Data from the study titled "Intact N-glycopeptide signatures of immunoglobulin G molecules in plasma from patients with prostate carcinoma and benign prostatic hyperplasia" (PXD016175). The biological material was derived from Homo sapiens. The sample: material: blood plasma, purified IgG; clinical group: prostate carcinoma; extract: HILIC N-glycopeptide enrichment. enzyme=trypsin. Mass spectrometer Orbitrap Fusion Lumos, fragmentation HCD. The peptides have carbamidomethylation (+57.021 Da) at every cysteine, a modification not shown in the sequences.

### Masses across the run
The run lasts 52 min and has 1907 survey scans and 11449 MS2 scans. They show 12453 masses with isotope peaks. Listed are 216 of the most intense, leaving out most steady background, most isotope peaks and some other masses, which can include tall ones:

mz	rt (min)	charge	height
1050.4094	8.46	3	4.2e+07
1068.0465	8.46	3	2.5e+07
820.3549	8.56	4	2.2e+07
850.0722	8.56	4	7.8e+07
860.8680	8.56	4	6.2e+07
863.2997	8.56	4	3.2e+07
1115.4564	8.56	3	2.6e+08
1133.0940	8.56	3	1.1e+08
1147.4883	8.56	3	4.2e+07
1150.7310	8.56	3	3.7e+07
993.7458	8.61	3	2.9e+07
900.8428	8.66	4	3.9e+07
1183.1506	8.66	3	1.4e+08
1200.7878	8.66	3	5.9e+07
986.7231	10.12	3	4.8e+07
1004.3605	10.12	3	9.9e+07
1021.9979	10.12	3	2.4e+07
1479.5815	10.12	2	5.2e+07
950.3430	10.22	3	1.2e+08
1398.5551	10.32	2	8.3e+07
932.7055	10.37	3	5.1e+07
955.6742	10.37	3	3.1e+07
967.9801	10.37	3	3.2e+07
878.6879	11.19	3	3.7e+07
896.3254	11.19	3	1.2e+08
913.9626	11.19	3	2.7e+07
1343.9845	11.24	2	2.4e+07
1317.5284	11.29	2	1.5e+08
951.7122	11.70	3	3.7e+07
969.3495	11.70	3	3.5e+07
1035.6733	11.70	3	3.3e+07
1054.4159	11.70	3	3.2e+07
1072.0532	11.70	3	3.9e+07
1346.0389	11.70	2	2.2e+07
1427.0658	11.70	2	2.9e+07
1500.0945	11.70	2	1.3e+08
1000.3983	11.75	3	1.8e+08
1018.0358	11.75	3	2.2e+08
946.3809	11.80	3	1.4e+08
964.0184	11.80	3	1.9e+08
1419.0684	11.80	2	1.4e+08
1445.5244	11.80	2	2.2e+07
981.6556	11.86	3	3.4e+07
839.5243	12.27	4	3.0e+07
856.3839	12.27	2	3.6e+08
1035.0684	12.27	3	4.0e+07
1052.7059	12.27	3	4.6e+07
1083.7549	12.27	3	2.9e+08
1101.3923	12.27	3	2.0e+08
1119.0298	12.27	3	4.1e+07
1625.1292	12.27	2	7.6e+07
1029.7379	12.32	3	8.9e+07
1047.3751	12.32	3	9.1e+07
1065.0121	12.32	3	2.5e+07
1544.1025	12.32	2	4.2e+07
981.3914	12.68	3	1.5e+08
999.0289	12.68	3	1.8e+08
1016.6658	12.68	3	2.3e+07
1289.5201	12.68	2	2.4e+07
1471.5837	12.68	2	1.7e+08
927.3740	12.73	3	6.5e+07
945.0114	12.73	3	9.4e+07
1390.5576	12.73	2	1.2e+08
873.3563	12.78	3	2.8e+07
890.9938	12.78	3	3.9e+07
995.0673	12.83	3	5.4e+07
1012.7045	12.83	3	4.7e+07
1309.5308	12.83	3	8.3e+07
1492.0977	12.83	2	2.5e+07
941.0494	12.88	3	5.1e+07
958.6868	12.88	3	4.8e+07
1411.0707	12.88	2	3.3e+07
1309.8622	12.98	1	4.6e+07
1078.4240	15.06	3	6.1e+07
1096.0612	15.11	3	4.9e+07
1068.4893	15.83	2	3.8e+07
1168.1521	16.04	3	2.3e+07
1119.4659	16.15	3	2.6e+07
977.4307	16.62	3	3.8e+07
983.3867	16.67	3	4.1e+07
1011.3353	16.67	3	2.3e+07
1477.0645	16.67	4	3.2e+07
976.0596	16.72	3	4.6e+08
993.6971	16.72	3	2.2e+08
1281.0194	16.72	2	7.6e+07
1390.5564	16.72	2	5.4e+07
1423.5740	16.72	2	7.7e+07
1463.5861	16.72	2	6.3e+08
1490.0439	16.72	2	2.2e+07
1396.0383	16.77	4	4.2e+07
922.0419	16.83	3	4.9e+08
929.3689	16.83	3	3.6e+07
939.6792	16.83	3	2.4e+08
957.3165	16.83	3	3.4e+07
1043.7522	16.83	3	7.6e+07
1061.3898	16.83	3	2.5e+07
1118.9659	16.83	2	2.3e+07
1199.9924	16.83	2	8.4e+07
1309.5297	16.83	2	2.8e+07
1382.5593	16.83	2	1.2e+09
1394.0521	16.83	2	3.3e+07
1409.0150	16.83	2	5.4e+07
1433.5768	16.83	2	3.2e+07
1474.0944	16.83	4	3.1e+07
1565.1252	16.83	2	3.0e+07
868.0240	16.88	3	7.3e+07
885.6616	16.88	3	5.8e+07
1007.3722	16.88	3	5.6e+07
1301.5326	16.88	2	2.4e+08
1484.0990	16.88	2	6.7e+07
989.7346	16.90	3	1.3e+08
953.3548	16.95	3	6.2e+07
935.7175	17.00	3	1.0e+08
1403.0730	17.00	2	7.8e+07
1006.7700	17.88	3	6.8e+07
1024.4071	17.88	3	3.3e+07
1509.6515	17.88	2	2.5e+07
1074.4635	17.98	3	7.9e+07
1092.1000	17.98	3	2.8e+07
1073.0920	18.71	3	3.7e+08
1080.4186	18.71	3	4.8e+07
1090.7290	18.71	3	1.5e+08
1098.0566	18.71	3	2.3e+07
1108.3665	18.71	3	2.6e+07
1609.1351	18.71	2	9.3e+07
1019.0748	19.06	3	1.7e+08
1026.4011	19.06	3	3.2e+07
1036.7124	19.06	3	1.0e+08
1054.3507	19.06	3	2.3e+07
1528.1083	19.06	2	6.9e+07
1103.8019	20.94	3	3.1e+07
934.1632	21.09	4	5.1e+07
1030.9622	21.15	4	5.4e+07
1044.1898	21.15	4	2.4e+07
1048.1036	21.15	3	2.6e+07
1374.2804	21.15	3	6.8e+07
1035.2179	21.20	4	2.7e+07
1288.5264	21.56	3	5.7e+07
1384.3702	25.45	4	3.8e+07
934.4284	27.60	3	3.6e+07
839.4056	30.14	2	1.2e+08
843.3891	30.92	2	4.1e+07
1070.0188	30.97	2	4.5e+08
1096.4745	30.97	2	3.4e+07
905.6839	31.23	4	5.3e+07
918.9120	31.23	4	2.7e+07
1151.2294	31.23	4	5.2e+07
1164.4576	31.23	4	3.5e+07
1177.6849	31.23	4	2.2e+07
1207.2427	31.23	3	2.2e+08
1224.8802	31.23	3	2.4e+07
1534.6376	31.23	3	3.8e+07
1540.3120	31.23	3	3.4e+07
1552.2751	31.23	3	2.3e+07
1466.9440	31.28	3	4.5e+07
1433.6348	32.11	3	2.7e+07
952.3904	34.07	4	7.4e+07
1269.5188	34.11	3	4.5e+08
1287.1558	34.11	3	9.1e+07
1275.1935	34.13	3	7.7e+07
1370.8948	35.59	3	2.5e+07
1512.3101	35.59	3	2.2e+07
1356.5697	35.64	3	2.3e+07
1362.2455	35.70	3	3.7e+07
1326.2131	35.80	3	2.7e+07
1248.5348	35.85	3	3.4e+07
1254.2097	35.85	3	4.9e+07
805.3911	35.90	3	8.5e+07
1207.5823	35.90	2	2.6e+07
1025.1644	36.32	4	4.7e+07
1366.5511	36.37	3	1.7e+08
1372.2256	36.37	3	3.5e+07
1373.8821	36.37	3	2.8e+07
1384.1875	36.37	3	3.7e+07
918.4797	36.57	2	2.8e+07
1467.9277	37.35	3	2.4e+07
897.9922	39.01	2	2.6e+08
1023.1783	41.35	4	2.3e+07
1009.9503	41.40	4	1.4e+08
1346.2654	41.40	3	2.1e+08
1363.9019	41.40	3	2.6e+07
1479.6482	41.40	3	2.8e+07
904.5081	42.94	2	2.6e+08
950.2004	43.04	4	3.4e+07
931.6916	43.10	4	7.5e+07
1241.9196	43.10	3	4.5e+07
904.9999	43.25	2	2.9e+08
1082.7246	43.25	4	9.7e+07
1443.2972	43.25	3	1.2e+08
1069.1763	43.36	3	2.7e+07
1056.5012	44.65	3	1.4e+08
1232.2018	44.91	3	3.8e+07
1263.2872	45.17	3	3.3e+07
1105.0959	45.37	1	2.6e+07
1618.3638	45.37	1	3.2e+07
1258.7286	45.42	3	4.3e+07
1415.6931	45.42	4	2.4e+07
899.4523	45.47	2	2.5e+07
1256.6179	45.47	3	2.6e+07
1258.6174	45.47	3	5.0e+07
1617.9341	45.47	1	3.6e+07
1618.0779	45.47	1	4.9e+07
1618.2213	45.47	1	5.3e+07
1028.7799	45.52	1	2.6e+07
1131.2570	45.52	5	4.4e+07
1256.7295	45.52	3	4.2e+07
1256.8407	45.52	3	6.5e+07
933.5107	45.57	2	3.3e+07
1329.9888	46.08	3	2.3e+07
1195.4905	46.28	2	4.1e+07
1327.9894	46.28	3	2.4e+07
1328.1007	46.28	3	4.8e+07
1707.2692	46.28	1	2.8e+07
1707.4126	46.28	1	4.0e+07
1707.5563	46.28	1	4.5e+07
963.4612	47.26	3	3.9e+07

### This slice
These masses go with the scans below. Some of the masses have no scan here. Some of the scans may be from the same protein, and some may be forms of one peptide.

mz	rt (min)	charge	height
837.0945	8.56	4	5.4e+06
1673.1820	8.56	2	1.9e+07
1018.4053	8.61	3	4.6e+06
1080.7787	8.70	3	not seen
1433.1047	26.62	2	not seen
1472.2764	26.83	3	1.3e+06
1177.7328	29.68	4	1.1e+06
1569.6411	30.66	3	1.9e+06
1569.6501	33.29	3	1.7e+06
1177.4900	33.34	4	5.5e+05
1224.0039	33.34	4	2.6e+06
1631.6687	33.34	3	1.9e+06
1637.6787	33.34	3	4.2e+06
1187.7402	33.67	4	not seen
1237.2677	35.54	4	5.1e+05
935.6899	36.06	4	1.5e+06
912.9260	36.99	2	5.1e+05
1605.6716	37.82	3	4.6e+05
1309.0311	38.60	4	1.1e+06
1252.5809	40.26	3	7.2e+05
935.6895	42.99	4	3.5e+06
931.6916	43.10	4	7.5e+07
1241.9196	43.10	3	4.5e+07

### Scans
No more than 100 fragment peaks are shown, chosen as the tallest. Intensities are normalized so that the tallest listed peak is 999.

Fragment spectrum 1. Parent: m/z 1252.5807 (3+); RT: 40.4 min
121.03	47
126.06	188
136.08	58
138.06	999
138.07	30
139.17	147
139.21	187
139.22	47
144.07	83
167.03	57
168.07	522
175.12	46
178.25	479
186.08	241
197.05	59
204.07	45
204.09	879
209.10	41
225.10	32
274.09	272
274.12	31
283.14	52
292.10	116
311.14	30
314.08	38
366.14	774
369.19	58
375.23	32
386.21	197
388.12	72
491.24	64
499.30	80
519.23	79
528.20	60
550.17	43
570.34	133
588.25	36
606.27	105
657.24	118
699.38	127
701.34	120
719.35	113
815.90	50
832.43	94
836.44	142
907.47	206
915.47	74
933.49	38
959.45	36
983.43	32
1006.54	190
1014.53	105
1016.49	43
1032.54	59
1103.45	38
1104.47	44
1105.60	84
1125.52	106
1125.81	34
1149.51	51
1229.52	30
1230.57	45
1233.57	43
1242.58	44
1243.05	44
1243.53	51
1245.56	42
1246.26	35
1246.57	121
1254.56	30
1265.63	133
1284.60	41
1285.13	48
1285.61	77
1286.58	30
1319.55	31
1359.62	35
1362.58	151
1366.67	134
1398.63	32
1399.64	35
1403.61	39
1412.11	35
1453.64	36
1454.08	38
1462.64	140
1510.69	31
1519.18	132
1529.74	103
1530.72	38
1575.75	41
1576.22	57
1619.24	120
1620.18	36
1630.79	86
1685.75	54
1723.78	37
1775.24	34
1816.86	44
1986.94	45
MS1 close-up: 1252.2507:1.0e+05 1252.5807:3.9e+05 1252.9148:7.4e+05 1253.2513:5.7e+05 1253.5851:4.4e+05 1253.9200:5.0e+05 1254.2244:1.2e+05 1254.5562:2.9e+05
Labelled peaks: 907.47 is y8, 386.21 is y3, 1006.54 is y9, 1362.58 is y23++, 836.44 is y7, 1462.64 is y25++, 1366.67 is y12, 570.34 is y5, 1265.63 is y11, 1519.18 is y26++, 699.38 is y6, 1246.57 is p-H2O+++, 701.34 is b6-H2O, 1619.24 is y28++, 719.35 is b6, 1125.52 is y19++, 1014.53 is b9-H2O, 606.27 is b5, 1529.74 is y13, 832.43 is b7, 1630.79 is y14, 1105.60 is y10, 499.30 is y4, 519.23 is b4, 915.47 is b8-H2O, 491.24 is a4, 1032.54 is b9, 136.08 is Imm-Y, 369.19 is y3-NH3, 1685.75 is b29++, 283.14 is a2, 815.90 is y14++, 175.12 is y1, 1816.86 is y16, 1016.49 is y18++, 1245.56 is y21-H2O++, 1575.75 is y27++, 1403.61 is y24-NH3++, 933.49 is b8, 959.45 is y17++, 1453.64 is y25-H2O++, 588.25 is b5-H2O, 1412.11 is y24++, 1510.69 is y26-NH3++, 1254.56 is y21++, 311.14 is b2
Proposed sequence: YFAHSILTVSEEEW(diox)NTGETYTCVVAHEALPNR
How sure: 0.90
Runners-up: none in contention
From: Immunoglobulin heavy constant mu (IGHM, P01871)

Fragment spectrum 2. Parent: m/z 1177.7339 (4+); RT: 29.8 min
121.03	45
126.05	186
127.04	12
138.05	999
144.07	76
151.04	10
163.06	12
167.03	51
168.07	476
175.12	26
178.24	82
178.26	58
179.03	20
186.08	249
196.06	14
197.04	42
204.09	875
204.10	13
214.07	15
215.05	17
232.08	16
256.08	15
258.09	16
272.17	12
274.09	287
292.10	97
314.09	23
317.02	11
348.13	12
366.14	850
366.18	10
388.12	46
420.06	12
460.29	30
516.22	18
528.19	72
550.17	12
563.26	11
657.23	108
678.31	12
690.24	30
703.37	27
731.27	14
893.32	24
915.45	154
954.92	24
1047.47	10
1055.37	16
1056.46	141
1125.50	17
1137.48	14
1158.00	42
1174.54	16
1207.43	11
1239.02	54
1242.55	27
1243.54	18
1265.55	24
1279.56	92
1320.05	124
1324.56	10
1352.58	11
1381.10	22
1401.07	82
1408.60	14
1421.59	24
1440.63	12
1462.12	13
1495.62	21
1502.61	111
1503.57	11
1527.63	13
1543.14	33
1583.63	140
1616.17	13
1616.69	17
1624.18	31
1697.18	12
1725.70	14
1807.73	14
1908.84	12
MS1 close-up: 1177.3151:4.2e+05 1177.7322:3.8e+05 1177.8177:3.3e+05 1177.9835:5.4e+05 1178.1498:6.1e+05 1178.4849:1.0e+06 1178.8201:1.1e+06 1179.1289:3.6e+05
Labelled peaks: 138.05 is ox HexNAc fragment, 204.09 is ox HexNAc, 366.14 is ox HexHexNAc, 168.07 is ox HexNAc-2H2O, 186.08 is ox HexNAc-H2O, 915.45 is y8, 1279.56 is Y1++, 144.07 is ox HexNAc fragment, 528.19 is ox Hex2HexNAc, 1543.14 is Y4++, 1624.18 is Y5++, 460.29 is y4, 703.37 is y6, 175.12 is y1, 1381.10 is Y2++, 1495.62 is y13, 1174.54 is y10, 1408.60 is y12, 1462.12 is Y3++, 1440.63 is b13
Proposed sequence: GLTFQQNASSM(ox)CVPDQDTAIR, glycosylated (about 2353 Da of glycan, composition uncertain)
How sure: 0.90
Runners-up: none in contention
From: Immunoglobulin heavy constant mu (IGHM, P01871) (or a close relative)

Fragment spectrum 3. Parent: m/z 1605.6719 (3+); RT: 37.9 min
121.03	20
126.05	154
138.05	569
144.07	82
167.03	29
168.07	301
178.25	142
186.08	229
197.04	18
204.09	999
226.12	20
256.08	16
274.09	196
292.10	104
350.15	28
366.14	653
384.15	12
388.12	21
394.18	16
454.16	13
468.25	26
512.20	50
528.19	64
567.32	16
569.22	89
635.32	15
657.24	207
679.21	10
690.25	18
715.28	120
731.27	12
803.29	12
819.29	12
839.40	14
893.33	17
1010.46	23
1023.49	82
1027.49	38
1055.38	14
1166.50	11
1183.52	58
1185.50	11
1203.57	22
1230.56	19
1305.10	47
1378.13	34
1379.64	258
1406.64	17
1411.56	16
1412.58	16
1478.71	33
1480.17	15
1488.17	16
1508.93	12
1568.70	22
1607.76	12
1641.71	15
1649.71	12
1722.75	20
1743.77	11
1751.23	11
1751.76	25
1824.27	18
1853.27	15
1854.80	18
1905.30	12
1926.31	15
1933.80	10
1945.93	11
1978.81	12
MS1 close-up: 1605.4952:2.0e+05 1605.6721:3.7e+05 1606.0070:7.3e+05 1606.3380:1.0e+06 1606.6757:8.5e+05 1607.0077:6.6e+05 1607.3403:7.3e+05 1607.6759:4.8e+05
Labelled peaks: 204.09 is ox HexNAc, 366.14 is ox HexHexNAc, 138.05 is ox HexNAc fragment, 168.07 is ox HexNAc-2H2O, 1379.64 is y12, 186.08 is ox HexNAc-H2O, 657.24 is ox HexHexNAcNeuAc, 274.09 is ox NeuAc-H2O, 292.10 is ox NeuAc, 1023.49 is y9, 144.07 is ox HexNAc fragment, 528.19 is ox Hex2HexNAc, 1183.52 is y10, 512.20 is ox HexHexNAcFuc, 1305.10 is Y1++, 1027.49 is b9, 1378.13 is Y1+Fuc++, 1478.71 is y13, 468.25 is internal PQLE, 1010.46 is b9-NH3, 1568.70 is Y4++, 1203.57 is Y0++, 226.12 is internal PQ, 1406.64 is Y2++, 567.32 is internal PQLEV, 394.18 is y3, 635.32 is y5, 839.40 is y7, 1607.76 is y14, 1649.71 is Y5++, 1166.50 is y10-NH3, 1945.93 is y17
Proposed sequence: NVSCPQLEVPVCPSGFQLSCK with an N-glycan of about 2409 Da, composition not settled
How sure: 0.90
Runners-up: none in contention
From: von Willebrand factor (VWF, P04275)

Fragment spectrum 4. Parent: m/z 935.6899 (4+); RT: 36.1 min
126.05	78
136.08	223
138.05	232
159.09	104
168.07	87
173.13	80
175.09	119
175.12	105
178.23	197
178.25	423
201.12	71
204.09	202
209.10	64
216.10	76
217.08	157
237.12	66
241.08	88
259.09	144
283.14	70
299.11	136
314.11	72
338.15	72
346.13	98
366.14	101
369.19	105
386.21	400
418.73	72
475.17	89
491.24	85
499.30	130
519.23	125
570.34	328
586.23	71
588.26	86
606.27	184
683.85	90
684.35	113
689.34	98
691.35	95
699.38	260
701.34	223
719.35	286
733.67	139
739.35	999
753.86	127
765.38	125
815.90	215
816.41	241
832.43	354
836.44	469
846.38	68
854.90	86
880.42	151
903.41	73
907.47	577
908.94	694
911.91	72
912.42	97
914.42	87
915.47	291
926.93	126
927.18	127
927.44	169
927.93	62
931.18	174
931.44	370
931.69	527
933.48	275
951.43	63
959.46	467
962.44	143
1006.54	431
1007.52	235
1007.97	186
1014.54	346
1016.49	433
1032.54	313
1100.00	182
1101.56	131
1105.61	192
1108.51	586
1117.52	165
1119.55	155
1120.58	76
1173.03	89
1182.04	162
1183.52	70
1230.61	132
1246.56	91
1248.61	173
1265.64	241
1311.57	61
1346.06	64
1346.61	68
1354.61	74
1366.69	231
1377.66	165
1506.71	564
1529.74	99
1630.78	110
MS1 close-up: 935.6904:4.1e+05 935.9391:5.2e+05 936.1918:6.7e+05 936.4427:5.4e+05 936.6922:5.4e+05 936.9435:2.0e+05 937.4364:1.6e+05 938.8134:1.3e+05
Against scan 1, this peptide measures about 15.99 Da lighter. Recurring here: that scan's y9, y10, y11, y12, y13, y14++, y17++ and y18++. Shifted by that mass, divided by the ion's charge: scan 1's y19++ to 1117.52, y21++ to 1246.56.
Labelled peaks: 908.94 is y16++, 1108.51 is y19-H2O++, 907.47 is y8, 1506.71 is b13, 931.69 is p-NH3++++ iso1, 836.44 is y7, 959.46 is y17++, 1016.49 is y18++, 1006.54 is y9, 386.21 is y3, 931.44 is p-NH3++++, 832.43 is b7, 1014.54 is b9-H2O, 570.34 is y5, 1032.54 is b9, 915.47 is b8-H2O, 719.35 is b6, 933.48 is b8, 699.38 is y6, 816.41 is y14++ iso1, 1265.64 is y11, 1366.69 is y12, 701.34 is b6-H2O, 136.08 is Imm-Y, 815.90 is y14++, 1105.61 is y10, 1007.97 is y18-NH3++, 606.27 is b5, 931.18 is p-H2O++++, 1117.52 is y19++, 1377.66 is b12, 1182.04 is y20++, 217.08 is internal SE, 880.42 is y15++, 259.09 is internal EE, 962.44 is b16++, 1230.61 is b11-H2O, 1101.56 is b10-H2O, 499.30 is y4, 753.86 is b13++, 519.23 is b4, 765.38 is y13++, 684.35 is y12++ iso1, 369.19 is y3-NH3, 175.12 is y1, 159.09 is Imm-W, 1529.74 is y13, 689.34 is b12++, 346.13 is internal SEE, 1246.56 is y21++, 683.85 is y12++, 475.17 is internal SEEE, 1173.03 is y20-H2O++, 241.08 is internal EE-H2O, 588.26 is b5-H2O, 854.90 is b14++, 491.24 is a4, 173.13 is internal SI-CO, 216.10 is internal NT, 903.41 is y23+++, 418.73 is y7++, 338.15 is internal AHE, 201.12 is internal SI, 283.14 is a2, 209.10 is internal AH
Proposed sequence: YFAHSILTVSEEEW(ox)NTGETYTCVVAHEALPNR
How sure: 0.90
Runners-up: none in contention
From: Immunoglobulin heavy constant mu (IGHM, P01871)

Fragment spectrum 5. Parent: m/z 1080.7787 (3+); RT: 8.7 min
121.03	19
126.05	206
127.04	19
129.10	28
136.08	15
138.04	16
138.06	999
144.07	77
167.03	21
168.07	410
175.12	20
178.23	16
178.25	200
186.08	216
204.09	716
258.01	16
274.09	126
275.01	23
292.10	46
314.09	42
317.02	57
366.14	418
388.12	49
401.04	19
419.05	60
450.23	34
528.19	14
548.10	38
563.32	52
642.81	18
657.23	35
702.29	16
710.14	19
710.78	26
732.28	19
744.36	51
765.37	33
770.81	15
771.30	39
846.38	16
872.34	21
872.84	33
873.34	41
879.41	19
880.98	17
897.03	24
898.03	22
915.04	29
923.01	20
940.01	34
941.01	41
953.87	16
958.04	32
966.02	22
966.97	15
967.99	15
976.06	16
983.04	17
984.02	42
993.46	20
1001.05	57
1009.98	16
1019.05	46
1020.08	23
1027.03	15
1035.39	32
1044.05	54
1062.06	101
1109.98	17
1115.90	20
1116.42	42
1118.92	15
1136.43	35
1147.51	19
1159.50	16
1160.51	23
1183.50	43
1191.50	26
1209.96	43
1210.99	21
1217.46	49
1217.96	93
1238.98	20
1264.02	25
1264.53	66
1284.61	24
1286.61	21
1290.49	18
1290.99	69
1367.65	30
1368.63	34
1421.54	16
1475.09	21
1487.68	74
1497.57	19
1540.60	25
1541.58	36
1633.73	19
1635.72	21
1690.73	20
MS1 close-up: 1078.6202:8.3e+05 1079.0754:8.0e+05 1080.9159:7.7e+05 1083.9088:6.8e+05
Labelled peaks: 138.06 is ox HexNAc fragment, 204.09 is ox HexNAc, 366.14 is ox HexHexNAc, 168.07 is ox HexNAc-2H2O, 186.08 is ox HexNAc-H2O, 144.07 is ox HexNAc fragment, 1487.68 is Y1, 563.32 is y5, 744.36 is Y1++, 450.23 is y4, 765.37 is y7, 1284.61 is Y0, 993.46 is y9, 175.12 is y1, 879.41 is y8, 1633.73 is Y1+Fuc, 642.81 is Y0++, 136.08 is Imm-Y, 528.19 is ox Hex2HexNAc
Proposed sequence: YKNNSDISSTR with an N-glycan of about 1956 Da, composition not settled
How sure: 0.90
Runners-up: none in contention
From: Immunoglobulin heavy constant mu (IGHM, P01871)

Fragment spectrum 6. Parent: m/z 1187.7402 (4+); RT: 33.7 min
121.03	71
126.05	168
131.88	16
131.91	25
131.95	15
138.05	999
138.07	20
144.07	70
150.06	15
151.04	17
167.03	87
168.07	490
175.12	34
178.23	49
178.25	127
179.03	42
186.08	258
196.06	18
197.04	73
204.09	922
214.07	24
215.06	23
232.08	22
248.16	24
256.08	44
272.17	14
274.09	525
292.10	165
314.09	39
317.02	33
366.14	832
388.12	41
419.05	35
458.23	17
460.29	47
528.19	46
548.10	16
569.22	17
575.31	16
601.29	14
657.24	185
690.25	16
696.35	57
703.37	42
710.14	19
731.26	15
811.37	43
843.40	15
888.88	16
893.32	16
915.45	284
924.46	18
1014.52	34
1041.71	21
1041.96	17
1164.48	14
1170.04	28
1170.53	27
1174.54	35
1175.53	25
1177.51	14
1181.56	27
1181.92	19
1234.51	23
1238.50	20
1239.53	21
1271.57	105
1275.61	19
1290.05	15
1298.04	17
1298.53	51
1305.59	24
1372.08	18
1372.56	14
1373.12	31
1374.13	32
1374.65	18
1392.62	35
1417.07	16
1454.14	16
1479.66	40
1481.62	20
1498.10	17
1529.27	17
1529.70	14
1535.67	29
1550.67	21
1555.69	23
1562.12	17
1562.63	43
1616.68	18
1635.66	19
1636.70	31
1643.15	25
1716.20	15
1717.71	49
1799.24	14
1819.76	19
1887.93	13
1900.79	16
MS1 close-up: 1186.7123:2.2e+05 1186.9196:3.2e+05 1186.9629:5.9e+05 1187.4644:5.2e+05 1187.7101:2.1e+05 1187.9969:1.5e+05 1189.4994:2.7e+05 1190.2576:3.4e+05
Labelled peaks: 138.05 is ox HexNAc fragment, 204.09 is ox HexNAc, 366.14 is ox HexHexNAc, 274.09 is ox NeuAc-H2O, 168.07 is ox HexNAc-2H2O, 915.45 is y8, 186.08 is ox HexNAc-H2O, 657.24 is ox HexHexNAcNeuAc, 292.10 is ox NeuAc, 1271.57 is Y1++, 144.07 is ox HexNAc fragment, 460.29 is y4, 528.19 is ox Hex2HexNAc, 703.37 is y6, 1479.66 is y13, 1174.54 is y10, 1392.62 is y12, 175.12 is y1, 1014.52 is y9, 1636.70 is b15, 1373.12 is Y2++, 1170.04 is Y0++, 1305.59 is y11, 458.23 is y8++, 1454.14 is Y3++, 575.31 is y5, 843.40 is b8-NH3
Proposed sequence: GLTFQQN(HexNAc5Hex5NeuAc2)ASSMCVPDQDTAIR at M+1
How sure: 0.90
Runners-up: none in contention
From: Immunoglobulin heavy constant mu (IGHM, P01871) (or a close relative)

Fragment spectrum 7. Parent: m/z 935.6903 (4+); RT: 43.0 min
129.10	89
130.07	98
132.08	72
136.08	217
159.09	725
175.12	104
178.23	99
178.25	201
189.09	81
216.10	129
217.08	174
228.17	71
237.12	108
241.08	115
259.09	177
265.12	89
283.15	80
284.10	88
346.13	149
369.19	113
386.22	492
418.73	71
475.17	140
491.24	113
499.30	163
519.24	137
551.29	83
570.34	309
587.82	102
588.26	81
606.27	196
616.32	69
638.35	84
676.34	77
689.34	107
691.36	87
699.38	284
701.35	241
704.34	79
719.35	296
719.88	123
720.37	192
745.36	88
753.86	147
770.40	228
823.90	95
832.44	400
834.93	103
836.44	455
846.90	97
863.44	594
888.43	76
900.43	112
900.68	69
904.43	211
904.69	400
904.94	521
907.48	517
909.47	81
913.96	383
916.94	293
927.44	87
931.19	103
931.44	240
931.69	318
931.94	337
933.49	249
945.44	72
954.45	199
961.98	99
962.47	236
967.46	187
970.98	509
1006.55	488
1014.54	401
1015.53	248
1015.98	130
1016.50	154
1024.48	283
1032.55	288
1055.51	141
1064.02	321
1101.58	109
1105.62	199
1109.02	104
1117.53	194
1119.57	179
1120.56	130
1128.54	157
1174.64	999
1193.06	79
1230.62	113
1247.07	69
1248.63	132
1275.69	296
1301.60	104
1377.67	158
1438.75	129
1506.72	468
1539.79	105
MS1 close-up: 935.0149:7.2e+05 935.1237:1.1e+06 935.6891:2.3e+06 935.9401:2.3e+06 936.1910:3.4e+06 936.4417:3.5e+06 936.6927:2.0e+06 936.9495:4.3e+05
Labelled peaks: none
Proposed sequence: no confident match

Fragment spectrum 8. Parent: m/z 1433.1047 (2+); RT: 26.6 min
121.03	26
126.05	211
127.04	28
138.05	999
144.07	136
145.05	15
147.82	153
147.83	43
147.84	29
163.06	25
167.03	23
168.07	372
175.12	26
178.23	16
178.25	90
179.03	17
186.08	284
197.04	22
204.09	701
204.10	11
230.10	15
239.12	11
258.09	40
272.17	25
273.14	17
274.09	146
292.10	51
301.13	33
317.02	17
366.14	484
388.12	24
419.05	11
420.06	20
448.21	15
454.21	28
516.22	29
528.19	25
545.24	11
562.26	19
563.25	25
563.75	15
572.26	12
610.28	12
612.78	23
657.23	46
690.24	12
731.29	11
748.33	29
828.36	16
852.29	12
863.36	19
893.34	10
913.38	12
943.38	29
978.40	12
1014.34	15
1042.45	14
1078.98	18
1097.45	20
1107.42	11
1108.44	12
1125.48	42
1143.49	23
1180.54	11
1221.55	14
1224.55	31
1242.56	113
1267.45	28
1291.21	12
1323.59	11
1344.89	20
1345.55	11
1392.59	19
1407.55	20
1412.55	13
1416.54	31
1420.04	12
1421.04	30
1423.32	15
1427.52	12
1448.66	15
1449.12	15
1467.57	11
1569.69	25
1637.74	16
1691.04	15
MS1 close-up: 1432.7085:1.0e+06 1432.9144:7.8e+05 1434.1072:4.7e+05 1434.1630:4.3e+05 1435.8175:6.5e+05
Labelled peaks: 748.33 is y6, 1267.45 is y10, 175.12 is y1, 1143.49 is b21-H2O++, 562.26 is y5, 863.36 is y7, 448.21 is y4, 1042.45 is b10, 978.40 is y8, 1180.54 is b12-H2O, 1467.57 is y12, 545.24 is y5-NH3, 1107.42 is y9
Proposed sequence: ESHPNATFSAVGEASICEDDWNSGER
How sure: 0.85
Runners-up: none in contention
From: Immunoglobulin heavy constant mu (IGHM, P01871)

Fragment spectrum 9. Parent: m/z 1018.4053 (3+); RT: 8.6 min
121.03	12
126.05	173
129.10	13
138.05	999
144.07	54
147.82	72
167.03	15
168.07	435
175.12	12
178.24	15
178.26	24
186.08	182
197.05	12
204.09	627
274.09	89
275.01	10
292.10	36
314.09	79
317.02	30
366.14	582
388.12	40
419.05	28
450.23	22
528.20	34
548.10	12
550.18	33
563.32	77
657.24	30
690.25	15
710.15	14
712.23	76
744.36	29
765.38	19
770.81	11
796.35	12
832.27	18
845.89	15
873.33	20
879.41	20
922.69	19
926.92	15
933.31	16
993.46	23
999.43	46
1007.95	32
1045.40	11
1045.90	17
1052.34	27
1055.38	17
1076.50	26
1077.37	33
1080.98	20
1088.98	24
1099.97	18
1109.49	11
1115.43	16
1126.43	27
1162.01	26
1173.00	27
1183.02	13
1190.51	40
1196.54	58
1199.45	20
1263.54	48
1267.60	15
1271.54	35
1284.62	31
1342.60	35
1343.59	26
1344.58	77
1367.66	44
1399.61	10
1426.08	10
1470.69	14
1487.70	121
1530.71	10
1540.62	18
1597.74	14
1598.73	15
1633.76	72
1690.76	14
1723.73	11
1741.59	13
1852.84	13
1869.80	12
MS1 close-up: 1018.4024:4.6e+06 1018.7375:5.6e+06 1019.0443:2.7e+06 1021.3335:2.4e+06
Labelled peaks: 138.05 is ox HexNAc fragment, 204.09 is ox HexNAc, 366.14 is ox HexHexNAc, 168.07 is ox HexNAc-2H2O, 186.08 is ox HexNAc-H2O, 274.09 is ox NeuAc-H2O, 563.32 is y5, 1196.54 is Y1, 144.07 is ox HexNAc fragment, 292.10 is ox NeuAc, 1342.60 is Y1+Fuc, 528.20 is ox Hex2HexNAc, 657.24 is ox HexHexNAcNeuAc, 993.46 is Y0, 450.23 is y4, 879.41 is y8, 765.38 is y7, 175.12 is y1, 1723.73 is Y4, 1399.61 is Y2
Proposed sequence: N(HexNAc4Hex5Fuc1NeuAc1)NSDISSTR
How sure: 0.90
Runners-up: none in contention
From: Immunoglobulin heavy constant mu (IGHM, P01871)

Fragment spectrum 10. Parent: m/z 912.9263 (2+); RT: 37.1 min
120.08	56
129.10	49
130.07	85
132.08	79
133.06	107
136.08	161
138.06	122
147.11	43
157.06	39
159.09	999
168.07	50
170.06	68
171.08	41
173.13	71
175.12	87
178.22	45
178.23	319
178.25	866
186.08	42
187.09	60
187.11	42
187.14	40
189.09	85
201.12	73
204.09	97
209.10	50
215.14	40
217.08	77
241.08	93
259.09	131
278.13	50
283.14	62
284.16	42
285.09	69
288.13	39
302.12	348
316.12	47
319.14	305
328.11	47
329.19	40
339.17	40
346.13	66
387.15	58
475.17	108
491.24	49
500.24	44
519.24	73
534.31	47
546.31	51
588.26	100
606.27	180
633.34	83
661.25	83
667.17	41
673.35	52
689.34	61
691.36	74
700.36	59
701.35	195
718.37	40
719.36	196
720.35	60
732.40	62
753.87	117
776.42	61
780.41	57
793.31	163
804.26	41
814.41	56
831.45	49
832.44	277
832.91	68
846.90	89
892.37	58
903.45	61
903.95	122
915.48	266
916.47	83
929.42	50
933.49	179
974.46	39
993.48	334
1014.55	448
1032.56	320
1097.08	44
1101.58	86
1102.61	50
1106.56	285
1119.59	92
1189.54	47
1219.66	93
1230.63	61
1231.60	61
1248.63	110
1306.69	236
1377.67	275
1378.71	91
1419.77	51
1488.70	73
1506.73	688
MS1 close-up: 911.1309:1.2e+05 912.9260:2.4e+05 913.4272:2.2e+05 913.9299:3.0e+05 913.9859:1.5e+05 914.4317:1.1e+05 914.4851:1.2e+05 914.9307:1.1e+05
Relative to scan 4, the neutral mass is about 1914.89 Da lighter. The peaks in common include scan 4's b6, b7, b8, b9, b12, b12++, b13 and b13++.
Labelled peaks: 159.09 is Imm-W, 1506.73 is b13, 1014.55 is b9-H2O, 302.12 is y2-NH3, 1032.56 is b9, 319.14 is y2, 832.44 is b7, 1377.67 is b12, 915.48 is b8-H2O, 719.36 is b6, 701.35 is b6-H2O, 606.27 is b5, 933.49 is b8, 793.31 is y6, 136.08 is Imm-Y, 259.09 is internal EE, 753.87 is b13++, 1248.63 is b11, 475.17 is internal SEEE, 133.06 is y1, 588.26 is b5-H2O, 241.08 is internal EE-H2O, 1119.59 is b10, 846.90 is b14++, 1101.58 is b10-H2O, 189.09 is internal SE-CO, 217.08 is internal SE, 691.36 is a6, 201.12 is internal SI, 1488.70 is b13-H2O, 519.24 is b4, 173.13 is internal SI-CO, 346.13 is internal SEE, 283.14 is a2, 1230.63 is b11-H2O, 689.34 is b12++, 892.37 is y7, 120.08 is Imm-F, 209.10 is internal AH, 491.24 is a4, 328.11 is internal SEE-H2O, 215.14 is internal LT, 187.14 is internal LT-CO
Proposed sequence: YFAHSILTVSEEEWN
How sure: 0.99
Runners-up: none in contention
From: Immunoglobulin heavy constant mu (IGHM, P01871) (or a close relative)

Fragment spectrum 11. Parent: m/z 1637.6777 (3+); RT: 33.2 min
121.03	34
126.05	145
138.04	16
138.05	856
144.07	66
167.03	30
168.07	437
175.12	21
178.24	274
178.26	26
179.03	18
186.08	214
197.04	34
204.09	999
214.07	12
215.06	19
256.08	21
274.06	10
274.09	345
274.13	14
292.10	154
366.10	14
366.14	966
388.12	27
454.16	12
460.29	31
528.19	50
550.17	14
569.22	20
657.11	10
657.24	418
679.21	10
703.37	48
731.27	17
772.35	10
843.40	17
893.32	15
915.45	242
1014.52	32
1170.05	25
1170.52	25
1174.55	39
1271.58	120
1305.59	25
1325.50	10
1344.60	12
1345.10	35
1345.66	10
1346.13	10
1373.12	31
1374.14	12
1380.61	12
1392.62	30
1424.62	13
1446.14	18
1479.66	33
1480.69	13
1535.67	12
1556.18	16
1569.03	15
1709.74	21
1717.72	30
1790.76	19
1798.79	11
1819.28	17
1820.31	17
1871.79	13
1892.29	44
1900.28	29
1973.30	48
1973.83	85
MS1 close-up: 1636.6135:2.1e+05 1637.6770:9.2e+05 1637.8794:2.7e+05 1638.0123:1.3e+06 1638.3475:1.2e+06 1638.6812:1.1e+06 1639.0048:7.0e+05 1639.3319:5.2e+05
Labelled peaks: 204.09 is ox HexNAc, 366.14 is ox HexHexNAc, 138.05 is ox HexNAc fragment, 168.07 is ox HexNAc-2H2O, 657.24 is ox HexHexNAcNeuAc, 274.09 is ox NeuAc-H2O, 915.45 is y8, 186.08 is ox HexNAc-H2O, 292.10 is ox NeuAc, 1271.58 is Y1++, 144.07 is ox HexNAc fragment, 528.19 is ox Hex2HexNAc, 703.37 is y6, 1174.55 is y10, 1345.10 is Y1+Fuc++ iso1, 1479.66 is y13, 1014.52 is y9, 1373.12 is Y2++, 460.29 is y4, 1392.62 is y12, 1305.59 is y11, 1170.05 is Y0++, 175.12 is y1, 1446.14 is Y2+Fuc++, 843.40 is b8-NH3, 1424.62 is b13, 1344.60 is Y1+Fuc++
Proposed sequence: GLTFQQNASSMCVPDQDTAIR carrying about 2571 Da of N-glycan of unsettled composition, taking the precursor as the M+1 isotope peak
How sure: 0.90
Runners-up: none in contention
From: Immunoglobulin heavy constant mu (IGHM, P01871) (or a close relative)

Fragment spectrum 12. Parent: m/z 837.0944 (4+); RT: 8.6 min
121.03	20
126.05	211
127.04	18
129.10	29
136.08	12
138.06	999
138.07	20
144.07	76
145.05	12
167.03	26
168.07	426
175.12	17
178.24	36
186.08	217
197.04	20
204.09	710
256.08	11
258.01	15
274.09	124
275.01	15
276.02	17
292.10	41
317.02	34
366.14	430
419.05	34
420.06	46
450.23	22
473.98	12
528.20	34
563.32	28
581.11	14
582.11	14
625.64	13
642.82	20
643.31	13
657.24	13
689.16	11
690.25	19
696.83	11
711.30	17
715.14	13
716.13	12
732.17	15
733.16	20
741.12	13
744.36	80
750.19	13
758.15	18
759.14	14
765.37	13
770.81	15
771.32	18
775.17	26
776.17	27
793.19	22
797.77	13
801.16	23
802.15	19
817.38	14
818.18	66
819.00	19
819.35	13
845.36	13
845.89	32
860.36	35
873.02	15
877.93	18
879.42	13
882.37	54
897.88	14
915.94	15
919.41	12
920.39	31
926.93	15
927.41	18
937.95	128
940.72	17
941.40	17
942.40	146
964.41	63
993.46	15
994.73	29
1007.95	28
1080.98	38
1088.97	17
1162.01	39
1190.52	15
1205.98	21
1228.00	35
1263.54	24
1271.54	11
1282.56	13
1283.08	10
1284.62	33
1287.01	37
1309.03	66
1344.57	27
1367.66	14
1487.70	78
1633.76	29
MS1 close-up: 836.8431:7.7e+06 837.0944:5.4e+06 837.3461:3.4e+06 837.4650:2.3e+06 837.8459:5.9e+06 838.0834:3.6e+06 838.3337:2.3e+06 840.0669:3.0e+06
Labelled peaks: 138.06 is ox HexNAc fragment, 204.09 is ox HexNAc, 366.14 is ox HexHexNAc, 168.07 is ox HexNAc-2H2O, 186.08 is ox HexNAc-H2O, 274.09 is ox NeuAc-H2O, 744.36 is Y1++, 1487.70 is Y1, 144.07 is ox HexNAc fragment, 292.10 is ox NeuAc, 528.20 is ox Hex2HexNAc, 1284.62 is Y0, 845.89 is Y2++, 1633.76 is Y1+Fuc, 563.32 is y5, 1007.95 is Y4++, 450.23 is y4, 642.82 is Y0++, 175.12 is y1, 1088.97 is Y5++, 993.46 is y9, 926.93 is Y3++, 817.38 is b7-H2O, 879.42 is y8, 657.24 is ox HexHexNAcNeuAc, 765.37 is y7, 136.08 is Imm-Y
Proposed sequence: YKN(HexNAc4Hex5Fuc1NeuAc1)NSDISSTR at M+1
How sure: 0.90
Runners-up: none in contention
From: Immunoglobulin heavy constant mu (IGHM, P01871)

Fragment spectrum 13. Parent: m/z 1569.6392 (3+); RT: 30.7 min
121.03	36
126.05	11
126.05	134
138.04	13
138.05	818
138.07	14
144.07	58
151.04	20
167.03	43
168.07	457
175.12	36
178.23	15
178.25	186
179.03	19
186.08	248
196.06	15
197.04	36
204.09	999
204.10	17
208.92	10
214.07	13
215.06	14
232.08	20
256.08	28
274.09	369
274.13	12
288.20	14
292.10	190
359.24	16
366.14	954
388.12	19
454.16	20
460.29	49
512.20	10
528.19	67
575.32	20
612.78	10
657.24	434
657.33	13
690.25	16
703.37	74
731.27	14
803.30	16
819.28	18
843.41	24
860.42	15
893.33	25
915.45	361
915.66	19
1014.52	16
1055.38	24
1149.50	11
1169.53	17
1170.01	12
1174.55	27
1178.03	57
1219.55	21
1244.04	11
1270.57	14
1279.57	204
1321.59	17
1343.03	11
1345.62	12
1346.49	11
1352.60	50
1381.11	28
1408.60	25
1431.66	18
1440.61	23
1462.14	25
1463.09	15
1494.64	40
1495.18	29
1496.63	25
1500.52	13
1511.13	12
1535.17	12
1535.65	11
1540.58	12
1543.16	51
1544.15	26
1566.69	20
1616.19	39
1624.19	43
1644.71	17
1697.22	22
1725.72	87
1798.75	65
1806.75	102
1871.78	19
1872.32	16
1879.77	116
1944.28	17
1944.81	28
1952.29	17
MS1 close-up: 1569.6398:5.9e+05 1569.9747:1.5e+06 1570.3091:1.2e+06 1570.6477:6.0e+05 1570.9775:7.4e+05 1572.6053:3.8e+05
Labelled peaks: 204.09 is ox HexNAc, 366.14 is ox HexHexNAc, 138.05 is ox HexNAc fragment, 168.07 is ox HexNAc-2H2O, 657.24 is ox HexHexNAcNeuAc, 274.09 is ox NeuAc-H2O, 915.45 is y8, 186.08 is ox HexNAc-H2O, 1279.57 is Y1++, 292.10 is ox NeuAc, 703.37 is y6, 528.19 is ox Hex2HexNAc, 144.07 is ox HexNAc fragment, 1178.03 is Y0++, 1543.16 is Y4++, 1352.60 is Y1+Fuc++, 460.29 is y4, 1624.19 is Y5++, 175.12 is y1, 1381.11 is Y2++, 1174.55 is y10, 1462.14 is Y3++, 843.41 is b8-NH3, 1566.69 is y14, 575.32 is y5, 1321.59 is y11, 359.24 is y3, 1014.52 is y9, 860.42 is b8, 288.20 is y2, 657.33 is b6-H2O
Proposed sequence: GLTFQQN(HexNAc4Hex5Fuc1NeuAc2)ASSM(ox)CVPDQDTAIR at M+1
How sure: 0.90
Runners-up: none in contention
From: Immunoglobulin heavy constant mu (IGHM, P01871) (or a close relative)

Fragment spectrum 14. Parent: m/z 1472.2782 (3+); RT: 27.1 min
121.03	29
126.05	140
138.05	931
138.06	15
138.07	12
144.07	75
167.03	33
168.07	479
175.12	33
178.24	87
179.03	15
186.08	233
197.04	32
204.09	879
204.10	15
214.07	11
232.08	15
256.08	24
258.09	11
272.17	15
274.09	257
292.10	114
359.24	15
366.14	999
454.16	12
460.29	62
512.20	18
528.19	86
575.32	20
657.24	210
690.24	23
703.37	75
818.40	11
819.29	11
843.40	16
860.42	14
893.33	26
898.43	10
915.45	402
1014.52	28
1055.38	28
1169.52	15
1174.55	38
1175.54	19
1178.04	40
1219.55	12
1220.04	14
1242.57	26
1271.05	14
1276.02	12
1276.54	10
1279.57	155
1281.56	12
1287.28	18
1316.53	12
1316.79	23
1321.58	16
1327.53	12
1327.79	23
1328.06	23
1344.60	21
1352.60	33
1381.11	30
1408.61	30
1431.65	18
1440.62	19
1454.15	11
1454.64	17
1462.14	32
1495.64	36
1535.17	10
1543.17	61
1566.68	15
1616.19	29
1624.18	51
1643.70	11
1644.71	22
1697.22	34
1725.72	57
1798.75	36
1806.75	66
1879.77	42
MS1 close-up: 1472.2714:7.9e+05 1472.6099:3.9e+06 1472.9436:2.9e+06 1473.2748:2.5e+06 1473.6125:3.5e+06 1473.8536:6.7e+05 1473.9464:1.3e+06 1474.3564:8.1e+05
Labelled peaks: 366.14 is ox HexHexNAc, 138.05 is ox HexNAc fragment, 204.09 is ox HexNAc, 168.07 is ox HexNAc-2H2O, 915.45 is y8, 274.09 is ox NeuAc-H2O, 186.08 is ox HexNAc-H2O, 657.24 is ox HexHexNAcNeuAc, 1279.57 is Y1++, 292.10 is ox NeuAc, 528.19 is ox Hex2HexNAc, 703.37 is y6, 144.07 is ox HexNAc fragment, 460.29 is y4, 1543.17 is Y4++, 1624.18 is Y5++, 1178.04 is Y0++, 1174.55 is y10, 1495.64 is y13, 175.12 is y1, 1352.60 is Y1+Fuc++, 1462.14 is Y3++, 1381.11 is Y2++, 1408.61 is y12, 1014.52 is y9, 575.32 is y5, 1440.62 is b13, 512.20 is ox HexHexNAcFuc, 1431.65 is y13-CH4SO, 1321.58 is y11, 843.40 is b8-NH3, 1566.68 is y14, 359.24 is y3, 860.42 is b8, 818.40 is y7, 1454.15 is Y2+Fuc++, 898.43 is y8-NH3
Proposed sequence: GLTFQQN(HexNAc4Hex5Fuc1NeuAc1)ASSM(ox)CVPDQDTAIR
How sure: 0.90
Runners-up: none in contention
From: Immunoglobulin heavy constant mu (IGHM, P01871) (or a close relative)

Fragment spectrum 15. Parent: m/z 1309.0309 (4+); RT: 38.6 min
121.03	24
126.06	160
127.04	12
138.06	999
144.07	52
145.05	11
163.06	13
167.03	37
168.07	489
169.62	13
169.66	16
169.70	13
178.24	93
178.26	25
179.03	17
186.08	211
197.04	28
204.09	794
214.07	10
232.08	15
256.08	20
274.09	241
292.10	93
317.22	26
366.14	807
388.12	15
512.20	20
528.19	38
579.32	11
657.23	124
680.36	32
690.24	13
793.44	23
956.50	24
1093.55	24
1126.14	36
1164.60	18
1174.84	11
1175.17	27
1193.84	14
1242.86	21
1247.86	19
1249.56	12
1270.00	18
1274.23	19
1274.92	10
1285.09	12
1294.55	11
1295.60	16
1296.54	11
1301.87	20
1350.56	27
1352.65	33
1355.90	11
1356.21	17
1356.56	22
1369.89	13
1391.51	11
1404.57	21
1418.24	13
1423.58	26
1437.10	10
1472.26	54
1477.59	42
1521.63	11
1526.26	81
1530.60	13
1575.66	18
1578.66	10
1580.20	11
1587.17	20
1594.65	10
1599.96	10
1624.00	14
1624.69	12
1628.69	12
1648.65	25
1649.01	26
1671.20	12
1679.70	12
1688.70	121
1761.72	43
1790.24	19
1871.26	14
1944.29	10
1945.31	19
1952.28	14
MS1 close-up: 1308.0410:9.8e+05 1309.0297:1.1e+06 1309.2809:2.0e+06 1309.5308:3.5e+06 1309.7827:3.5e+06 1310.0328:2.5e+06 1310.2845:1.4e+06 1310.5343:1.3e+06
Labelled peaks: 138.06 is ox HexNAc fragment, 366.14 is ox HexHexNAc, 204.09 is ox HexNAc, 168.07 is ox HexNAc-2H2O, 274.09 is ox NeuAc-H2O, 186.08 is ox HexNAc-H2O, 657.23 is ox HexHexNAcNeuAc, 1688.70 is Y1++, 292.10 is ox NeuAc, 144.07 is ox HexNAc fragment, 1761.72 is Y1+Fuc++, 528.19 is ox Hex2HexNAc, 1126.14 is Y1+++, 1352.65 is y12, 680.36 is y6, 1175.17 is Y1+Fuc+++ iso1, 317.22 is y3, 956.50 is y8, 1093.55 is y9, 793.44 is y7, 1301.87 is Y4+++, 1587.17 is Y0++, 512.20 is ox HexHexNAcFuc, 1790.24 is Y2++, 1247.86 is Y3+++, 1164.60 is y10, 1871.26 is Y3++, 1193.84 is Y2+++, 1952.28 is Y4++, 579.32 is y5, 1174.84 is Y1+Fuc+++, 1355.90 is Y5+++, 1437.10 is y25++
Proposed sequence: WN(HexNAc4Hex5Fuc1NeuAc1)CTDHVCDATCSTIGMAHYLTFDGLK
How sure: 0.90
Runners-up: none in contention
From: von Willebrand factor (VWF, P04275)

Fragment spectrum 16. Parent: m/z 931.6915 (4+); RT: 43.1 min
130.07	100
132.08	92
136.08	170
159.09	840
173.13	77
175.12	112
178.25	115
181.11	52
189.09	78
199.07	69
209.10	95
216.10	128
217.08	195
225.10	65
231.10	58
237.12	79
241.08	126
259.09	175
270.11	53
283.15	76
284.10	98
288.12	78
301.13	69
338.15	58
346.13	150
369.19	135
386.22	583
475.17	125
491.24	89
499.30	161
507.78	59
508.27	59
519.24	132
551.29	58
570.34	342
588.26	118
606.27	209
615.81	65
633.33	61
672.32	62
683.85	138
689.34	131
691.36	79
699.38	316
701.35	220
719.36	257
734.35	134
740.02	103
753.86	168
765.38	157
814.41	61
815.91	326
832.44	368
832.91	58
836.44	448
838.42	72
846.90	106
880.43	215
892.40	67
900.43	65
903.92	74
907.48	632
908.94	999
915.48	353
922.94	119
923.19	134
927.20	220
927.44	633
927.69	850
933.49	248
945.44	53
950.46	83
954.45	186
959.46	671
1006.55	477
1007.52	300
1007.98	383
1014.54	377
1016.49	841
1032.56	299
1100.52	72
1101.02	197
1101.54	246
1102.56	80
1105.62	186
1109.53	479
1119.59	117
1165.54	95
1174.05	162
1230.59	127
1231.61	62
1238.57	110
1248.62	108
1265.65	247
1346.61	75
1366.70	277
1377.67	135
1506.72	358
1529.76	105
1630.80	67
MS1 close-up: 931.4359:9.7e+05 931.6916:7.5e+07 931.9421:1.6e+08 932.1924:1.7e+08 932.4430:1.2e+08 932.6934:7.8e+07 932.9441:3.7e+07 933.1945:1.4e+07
Relative to scan 4, this peptide measures about 15.99 Da lighter. Recurring here: scan 4's y12++, y13, y13++, y14++, y15++, y16++, y17++ and y18++. Shifted by that mass, divided by the ion's charge: scan 4's b14++ to 846.90, b16++ to 954.45, y19++ to 1109.53, y20++ to 1174.05, y21++ to 1238.57.
Labelled peaks: 908.94 is y16++, 927.69 is p-NH3++++ iso1, 1016.49 is y18++, 159.09 is Imm-W, 959.46 is y17++, 927.44 is p-NH3++++, 907.48 is y8, 386.22 is y3, 1109.53 is y19++, 1006.55 is y9, 836.44 is y7, 1007.98 is y18-NH3++, 1014.54 is b9-H2O, 832.44 is b7, 1506.72 is b13, 915.48 is b8-H2O, 570.34 is y5, 815.91 is y14++, 699.38 is y6, 1032.56 is b9, 1366.70 is y12, 719.36 is b6, 933.49 is b8, 1265.65 is y11, 927.20 is p-H2O++++, 701.35 is b6-H2O, 880.43 is y15++, 606.27 is b5, 1101.02 is y19-NH3++, 217.08 is internal SE, 954.45 is b16++, 1105.62 is y10, 259.09 is internal EE, 136.08 is Imm-Y, 753.86 is b13++, 1174.05 is y20++, 499.30 is y4, 765.38 is y13++, 346.13 is internal SEE, 683.85 is y12++, 1377.67 is b12, 369.19 is y3-NH3, 519.24 is b4, 689.34 is b12++, 216.10 is internal NT, 241.08 is internal EE-H2O, 475.17 is internal SEEE, 588.26 is b5-H2O, 1119.59 is b10, 175.12 is y1, 1238.57 is y21++, 1248.62 is b11, 846.90 is b14++, 1529.76 is y13, 740.02 is y19+++, 1165.54 is y20-NH3++, 209.10 is internal AH, 491.24 is a4, 950.46 is y17-H2O++, 691.36 is a6, 288.12 is internal TGE, 189.09 is internal SE-CO, 283.15 is a2, 1346.61 is y23++, 903.92 is b15++, 1100.52 is y19-H2O++, 301.13 is internal WN, 199.07 is internal SE-H2O, 1630.80 is y14, 900.43 is y16-NH3++, 225.10 is internal HS, 615.81 is b11-H2O++, 633.33 is y11++, 507.78 is b9-H2O++, 551.29 is b10-H2O++, 338.15 is internal AHE, 231.10 is internal ET, 270.11 is internal TGE-H2O, 945.44 is b16-H2O++, 181.11 is internal AH-CO
Proposed sequence: YFAHSILTVSEEEWNTGETYTCVVAHEALPNR
How sure: 0.99
Runners-up: none in contention
From: Immunoglobulin heavy constant mu (IGHM, P01871)

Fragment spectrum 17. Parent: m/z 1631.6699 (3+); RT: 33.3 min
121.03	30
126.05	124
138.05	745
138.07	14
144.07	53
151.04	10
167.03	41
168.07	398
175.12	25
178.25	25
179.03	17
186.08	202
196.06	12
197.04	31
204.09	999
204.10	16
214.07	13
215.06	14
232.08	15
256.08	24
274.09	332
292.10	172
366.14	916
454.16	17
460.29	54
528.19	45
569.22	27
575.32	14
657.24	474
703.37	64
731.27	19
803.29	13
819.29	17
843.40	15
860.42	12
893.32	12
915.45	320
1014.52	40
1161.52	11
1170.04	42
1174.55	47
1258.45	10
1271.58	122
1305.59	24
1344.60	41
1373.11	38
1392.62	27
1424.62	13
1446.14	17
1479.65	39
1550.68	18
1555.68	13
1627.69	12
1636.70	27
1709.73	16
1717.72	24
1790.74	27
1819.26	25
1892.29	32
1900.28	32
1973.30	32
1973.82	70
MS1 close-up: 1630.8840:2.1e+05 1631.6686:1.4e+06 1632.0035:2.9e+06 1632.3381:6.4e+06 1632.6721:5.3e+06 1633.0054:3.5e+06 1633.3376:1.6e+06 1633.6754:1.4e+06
Labelled peaks: 204.09 is ox HexNAc, 366.14 is ox HexHexNAc, 138.05 is ox HexNAc fragment, 657.24 is ox HexHexNAcNeuAc, 168.07 is ox HexNAc-2H2O, 274.09 is ox NeuAc-H2O, 915.45 is y8, 186.08 is ox HexNAc-H2O, 292.10 is ox NeuAc, 1271.58 is Y1++, 703.37 is y6, 460.29 is y4, 144.07 is ox HexNAc fragment, 1174.55 is y10, 528.19 is ox Hex2HexNAc, 1170.04 is Y0++, 1344.60 is Y1+Fuc++, 1014.52 is y9, 1479.65 is y13, 1373.11 is Y2++, 1636.70 is b15, 1392.62 is y12, 175.12 is y1, 1305.59 is y11, 1550.68 is y14, 1446.14 is Y2+Fuc++, 843.40 is b8-NH3, 575.32 is y5, 1424.62 is b13, 860.42 is b8
Proposed sequence: GLTFQQN(HexNAc5Hex5Fuc1NeuAc2)ASSMCVPDQDTAIR
How sure: 0.90
Runners-up: none in contention
From: Immunoglobulin heavy constant mu (IGHM, P01871) (or a close relative)

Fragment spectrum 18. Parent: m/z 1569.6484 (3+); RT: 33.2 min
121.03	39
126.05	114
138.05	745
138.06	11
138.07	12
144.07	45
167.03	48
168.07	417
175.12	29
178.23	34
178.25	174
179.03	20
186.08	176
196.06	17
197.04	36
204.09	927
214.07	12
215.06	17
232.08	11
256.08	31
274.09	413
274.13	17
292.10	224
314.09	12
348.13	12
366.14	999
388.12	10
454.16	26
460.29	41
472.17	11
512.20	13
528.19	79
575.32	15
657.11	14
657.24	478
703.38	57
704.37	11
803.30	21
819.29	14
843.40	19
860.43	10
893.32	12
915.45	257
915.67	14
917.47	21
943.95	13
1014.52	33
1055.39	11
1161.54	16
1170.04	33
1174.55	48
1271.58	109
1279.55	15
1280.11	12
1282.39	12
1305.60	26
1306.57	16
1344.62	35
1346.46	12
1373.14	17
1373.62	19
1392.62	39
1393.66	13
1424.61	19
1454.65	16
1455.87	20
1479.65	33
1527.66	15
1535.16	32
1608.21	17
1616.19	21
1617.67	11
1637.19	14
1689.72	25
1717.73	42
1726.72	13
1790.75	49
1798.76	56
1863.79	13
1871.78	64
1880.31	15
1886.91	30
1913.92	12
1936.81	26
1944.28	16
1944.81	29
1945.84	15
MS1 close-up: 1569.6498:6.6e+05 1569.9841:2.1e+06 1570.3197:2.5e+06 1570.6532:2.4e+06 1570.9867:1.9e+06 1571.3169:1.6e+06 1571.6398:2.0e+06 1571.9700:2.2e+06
Labelled peaks: 366.14 is ox HexHexNAc, 204.09 is ox HexNAc, 138.05 is ox HexNAc fragment, 657.24 is ox HexHexNAcNeuAc, 168.07 is ox HexNAc-2H2O, 274.09 is ox NeuAc-H2O, 915.45 is y8, 292.10 is ox NeuAc, 186.08 is ox HexNAc-H2O, 1271.58 is Y1++, 528.19 is ox Hex2HexNAc, 703.38 is y6, 1174.55 is y10, 144.07 is ox HexNAc fragment, 460.29 is y4, 1392.62 is y12, 1344.62 is Y1+Fuc++, 1170.04 is Y0++, 1014.52 is y9, 1479.65 is y13, 1535.16 is Y4++, 175.12 is y1, 1305.60 is y11, 1616.19 is Y5++, 843.40 is b8-NH3, 1424.61 is b13, 1373.14 is Y2++, 575.32 is y5, 512.20 is ox HexHexNAcFuc, 860.43 is b8
Proposed sequence: GLTFQQNASSMCVPDQDTAIR carrying about 2368 Da of N-glycan of unsettled composition
How sure: 0.90
Runners-up: none in contention
From: Immunoglobulin heavy constant mu (IGHM, P01871) (or a close relative)

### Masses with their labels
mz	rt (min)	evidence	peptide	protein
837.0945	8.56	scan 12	YKN(HexNAc4Hex5Fuc1NeuAc1)NSDISSTR at M+1	IGHM
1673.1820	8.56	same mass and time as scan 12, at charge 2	YKN(HexNAc4Hex5Fuc1NeuAc1)NSDISSTR at M+1	IGHM
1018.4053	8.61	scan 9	N(HexNAc4Hex5Fuc1NeuAc1)NSDISSTR	IGHM
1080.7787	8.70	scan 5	YKNNSDISSTR plus an N-glycan near 1956 Da; its composition is open	IGHM
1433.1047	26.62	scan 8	ESHPNATFSAVGEASICEDDWNSGER	IGHM
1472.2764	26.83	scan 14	GLTFQQN(HexNAc4Hex5Fuc1NeuAc1)ASSM(ox)CVPDQDTAIR	IGHM (or a close relative)
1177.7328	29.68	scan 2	GLTFQQNASSM(ox)CVPDQDTAIR carrying about 2353 Da of N-glycan of unsettled composition	IGHM (or a close relative)
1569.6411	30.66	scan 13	GLTFQQN(HexNAc4Hex5Fuc1NeuAc2)ASSM(ox)CVPDQDTAIR at M+1	IGHM (or a close relative)
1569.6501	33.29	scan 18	GLTFQQNASSMCVPDQDTAIR, glycosylated (about 2368 Da of glycan, composition uncertain)	IGHM (or a close relative)
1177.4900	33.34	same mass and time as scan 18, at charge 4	GLTFQQNASSMCVPDQDTAIR with an N-glycan of about 2368 Da, composition not settled	IGHM (or a close relative)
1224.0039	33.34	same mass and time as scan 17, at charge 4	GLTFQQN(HexNAc5Hex5Fuc1NeuAc2)ASSMCVPDQDTAIR	IGHM (or a close relative)
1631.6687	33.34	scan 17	GLTFQQN(HexNAc5Hex5Fuc1NeuAc2)ASSMCVPDQDTAIR	IGHM (or a close relative)
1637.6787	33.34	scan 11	GLTFQQNASSMCVPDQDTAIR with an N-glycan of about 2571 Da, composition not settled, taking the precursor as the M+1 isotope peak	IGHM (or a close relative)
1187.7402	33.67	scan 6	GLTFQQN(HexNAc5Hex5NeuAc2)ASSMCVPDQDTAIR at M+1	IGHM (or a close relative)
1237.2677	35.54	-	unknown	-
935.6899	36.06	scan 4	YFAHSILTVSEEEW(ox)NTGETYTCVVAHEALPNR	IGHM
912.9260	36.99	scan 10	YFAHSILTVSEEEWN	IGHM (or a close relative)
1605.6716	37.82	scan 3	NVSCPQLEVPVCPSGFQLSCK plus an N-glycan near 2409 Da; its composition is open	VWF
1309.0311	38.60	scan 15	WN(HexNAc4Hex5Fuc1NeuAc1)CTDHVCDATCSTIGMAHYLTFDGLK	VWF
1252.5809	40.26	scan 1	YFAHSILTVSEEEW(diox)NTGETYTCVVAHEALPNR	IGHM
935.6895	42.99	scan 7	unknown	-
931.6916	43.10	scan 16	YFAHSILTVSEEEWNTGETYTCVVAHEALPNR	IGHM
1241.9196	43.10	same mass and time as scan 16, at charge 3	YFAHSILTVSEEEWNTGETYTCVVAHEALPNR	IGHM

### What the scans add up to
- Scans 1, 2, 4, 5, 6, 8, 9, 10, 11, 12, 13, 14, 16, 17 and 18: 6 peptides of Immunoglobulin heavy constant mu (IGHM, P01871). These scans cover residues 44-54, 203-223, 275-300 and 392-423 of its 474 residues. 2 of the peptides could also come from a close relative.
- Scans 3 and 15: 2 peptides of von Willebrand factor (VWF, P04275). These scans cover residues 856-882 and 2546-2566 of its 2813 residues.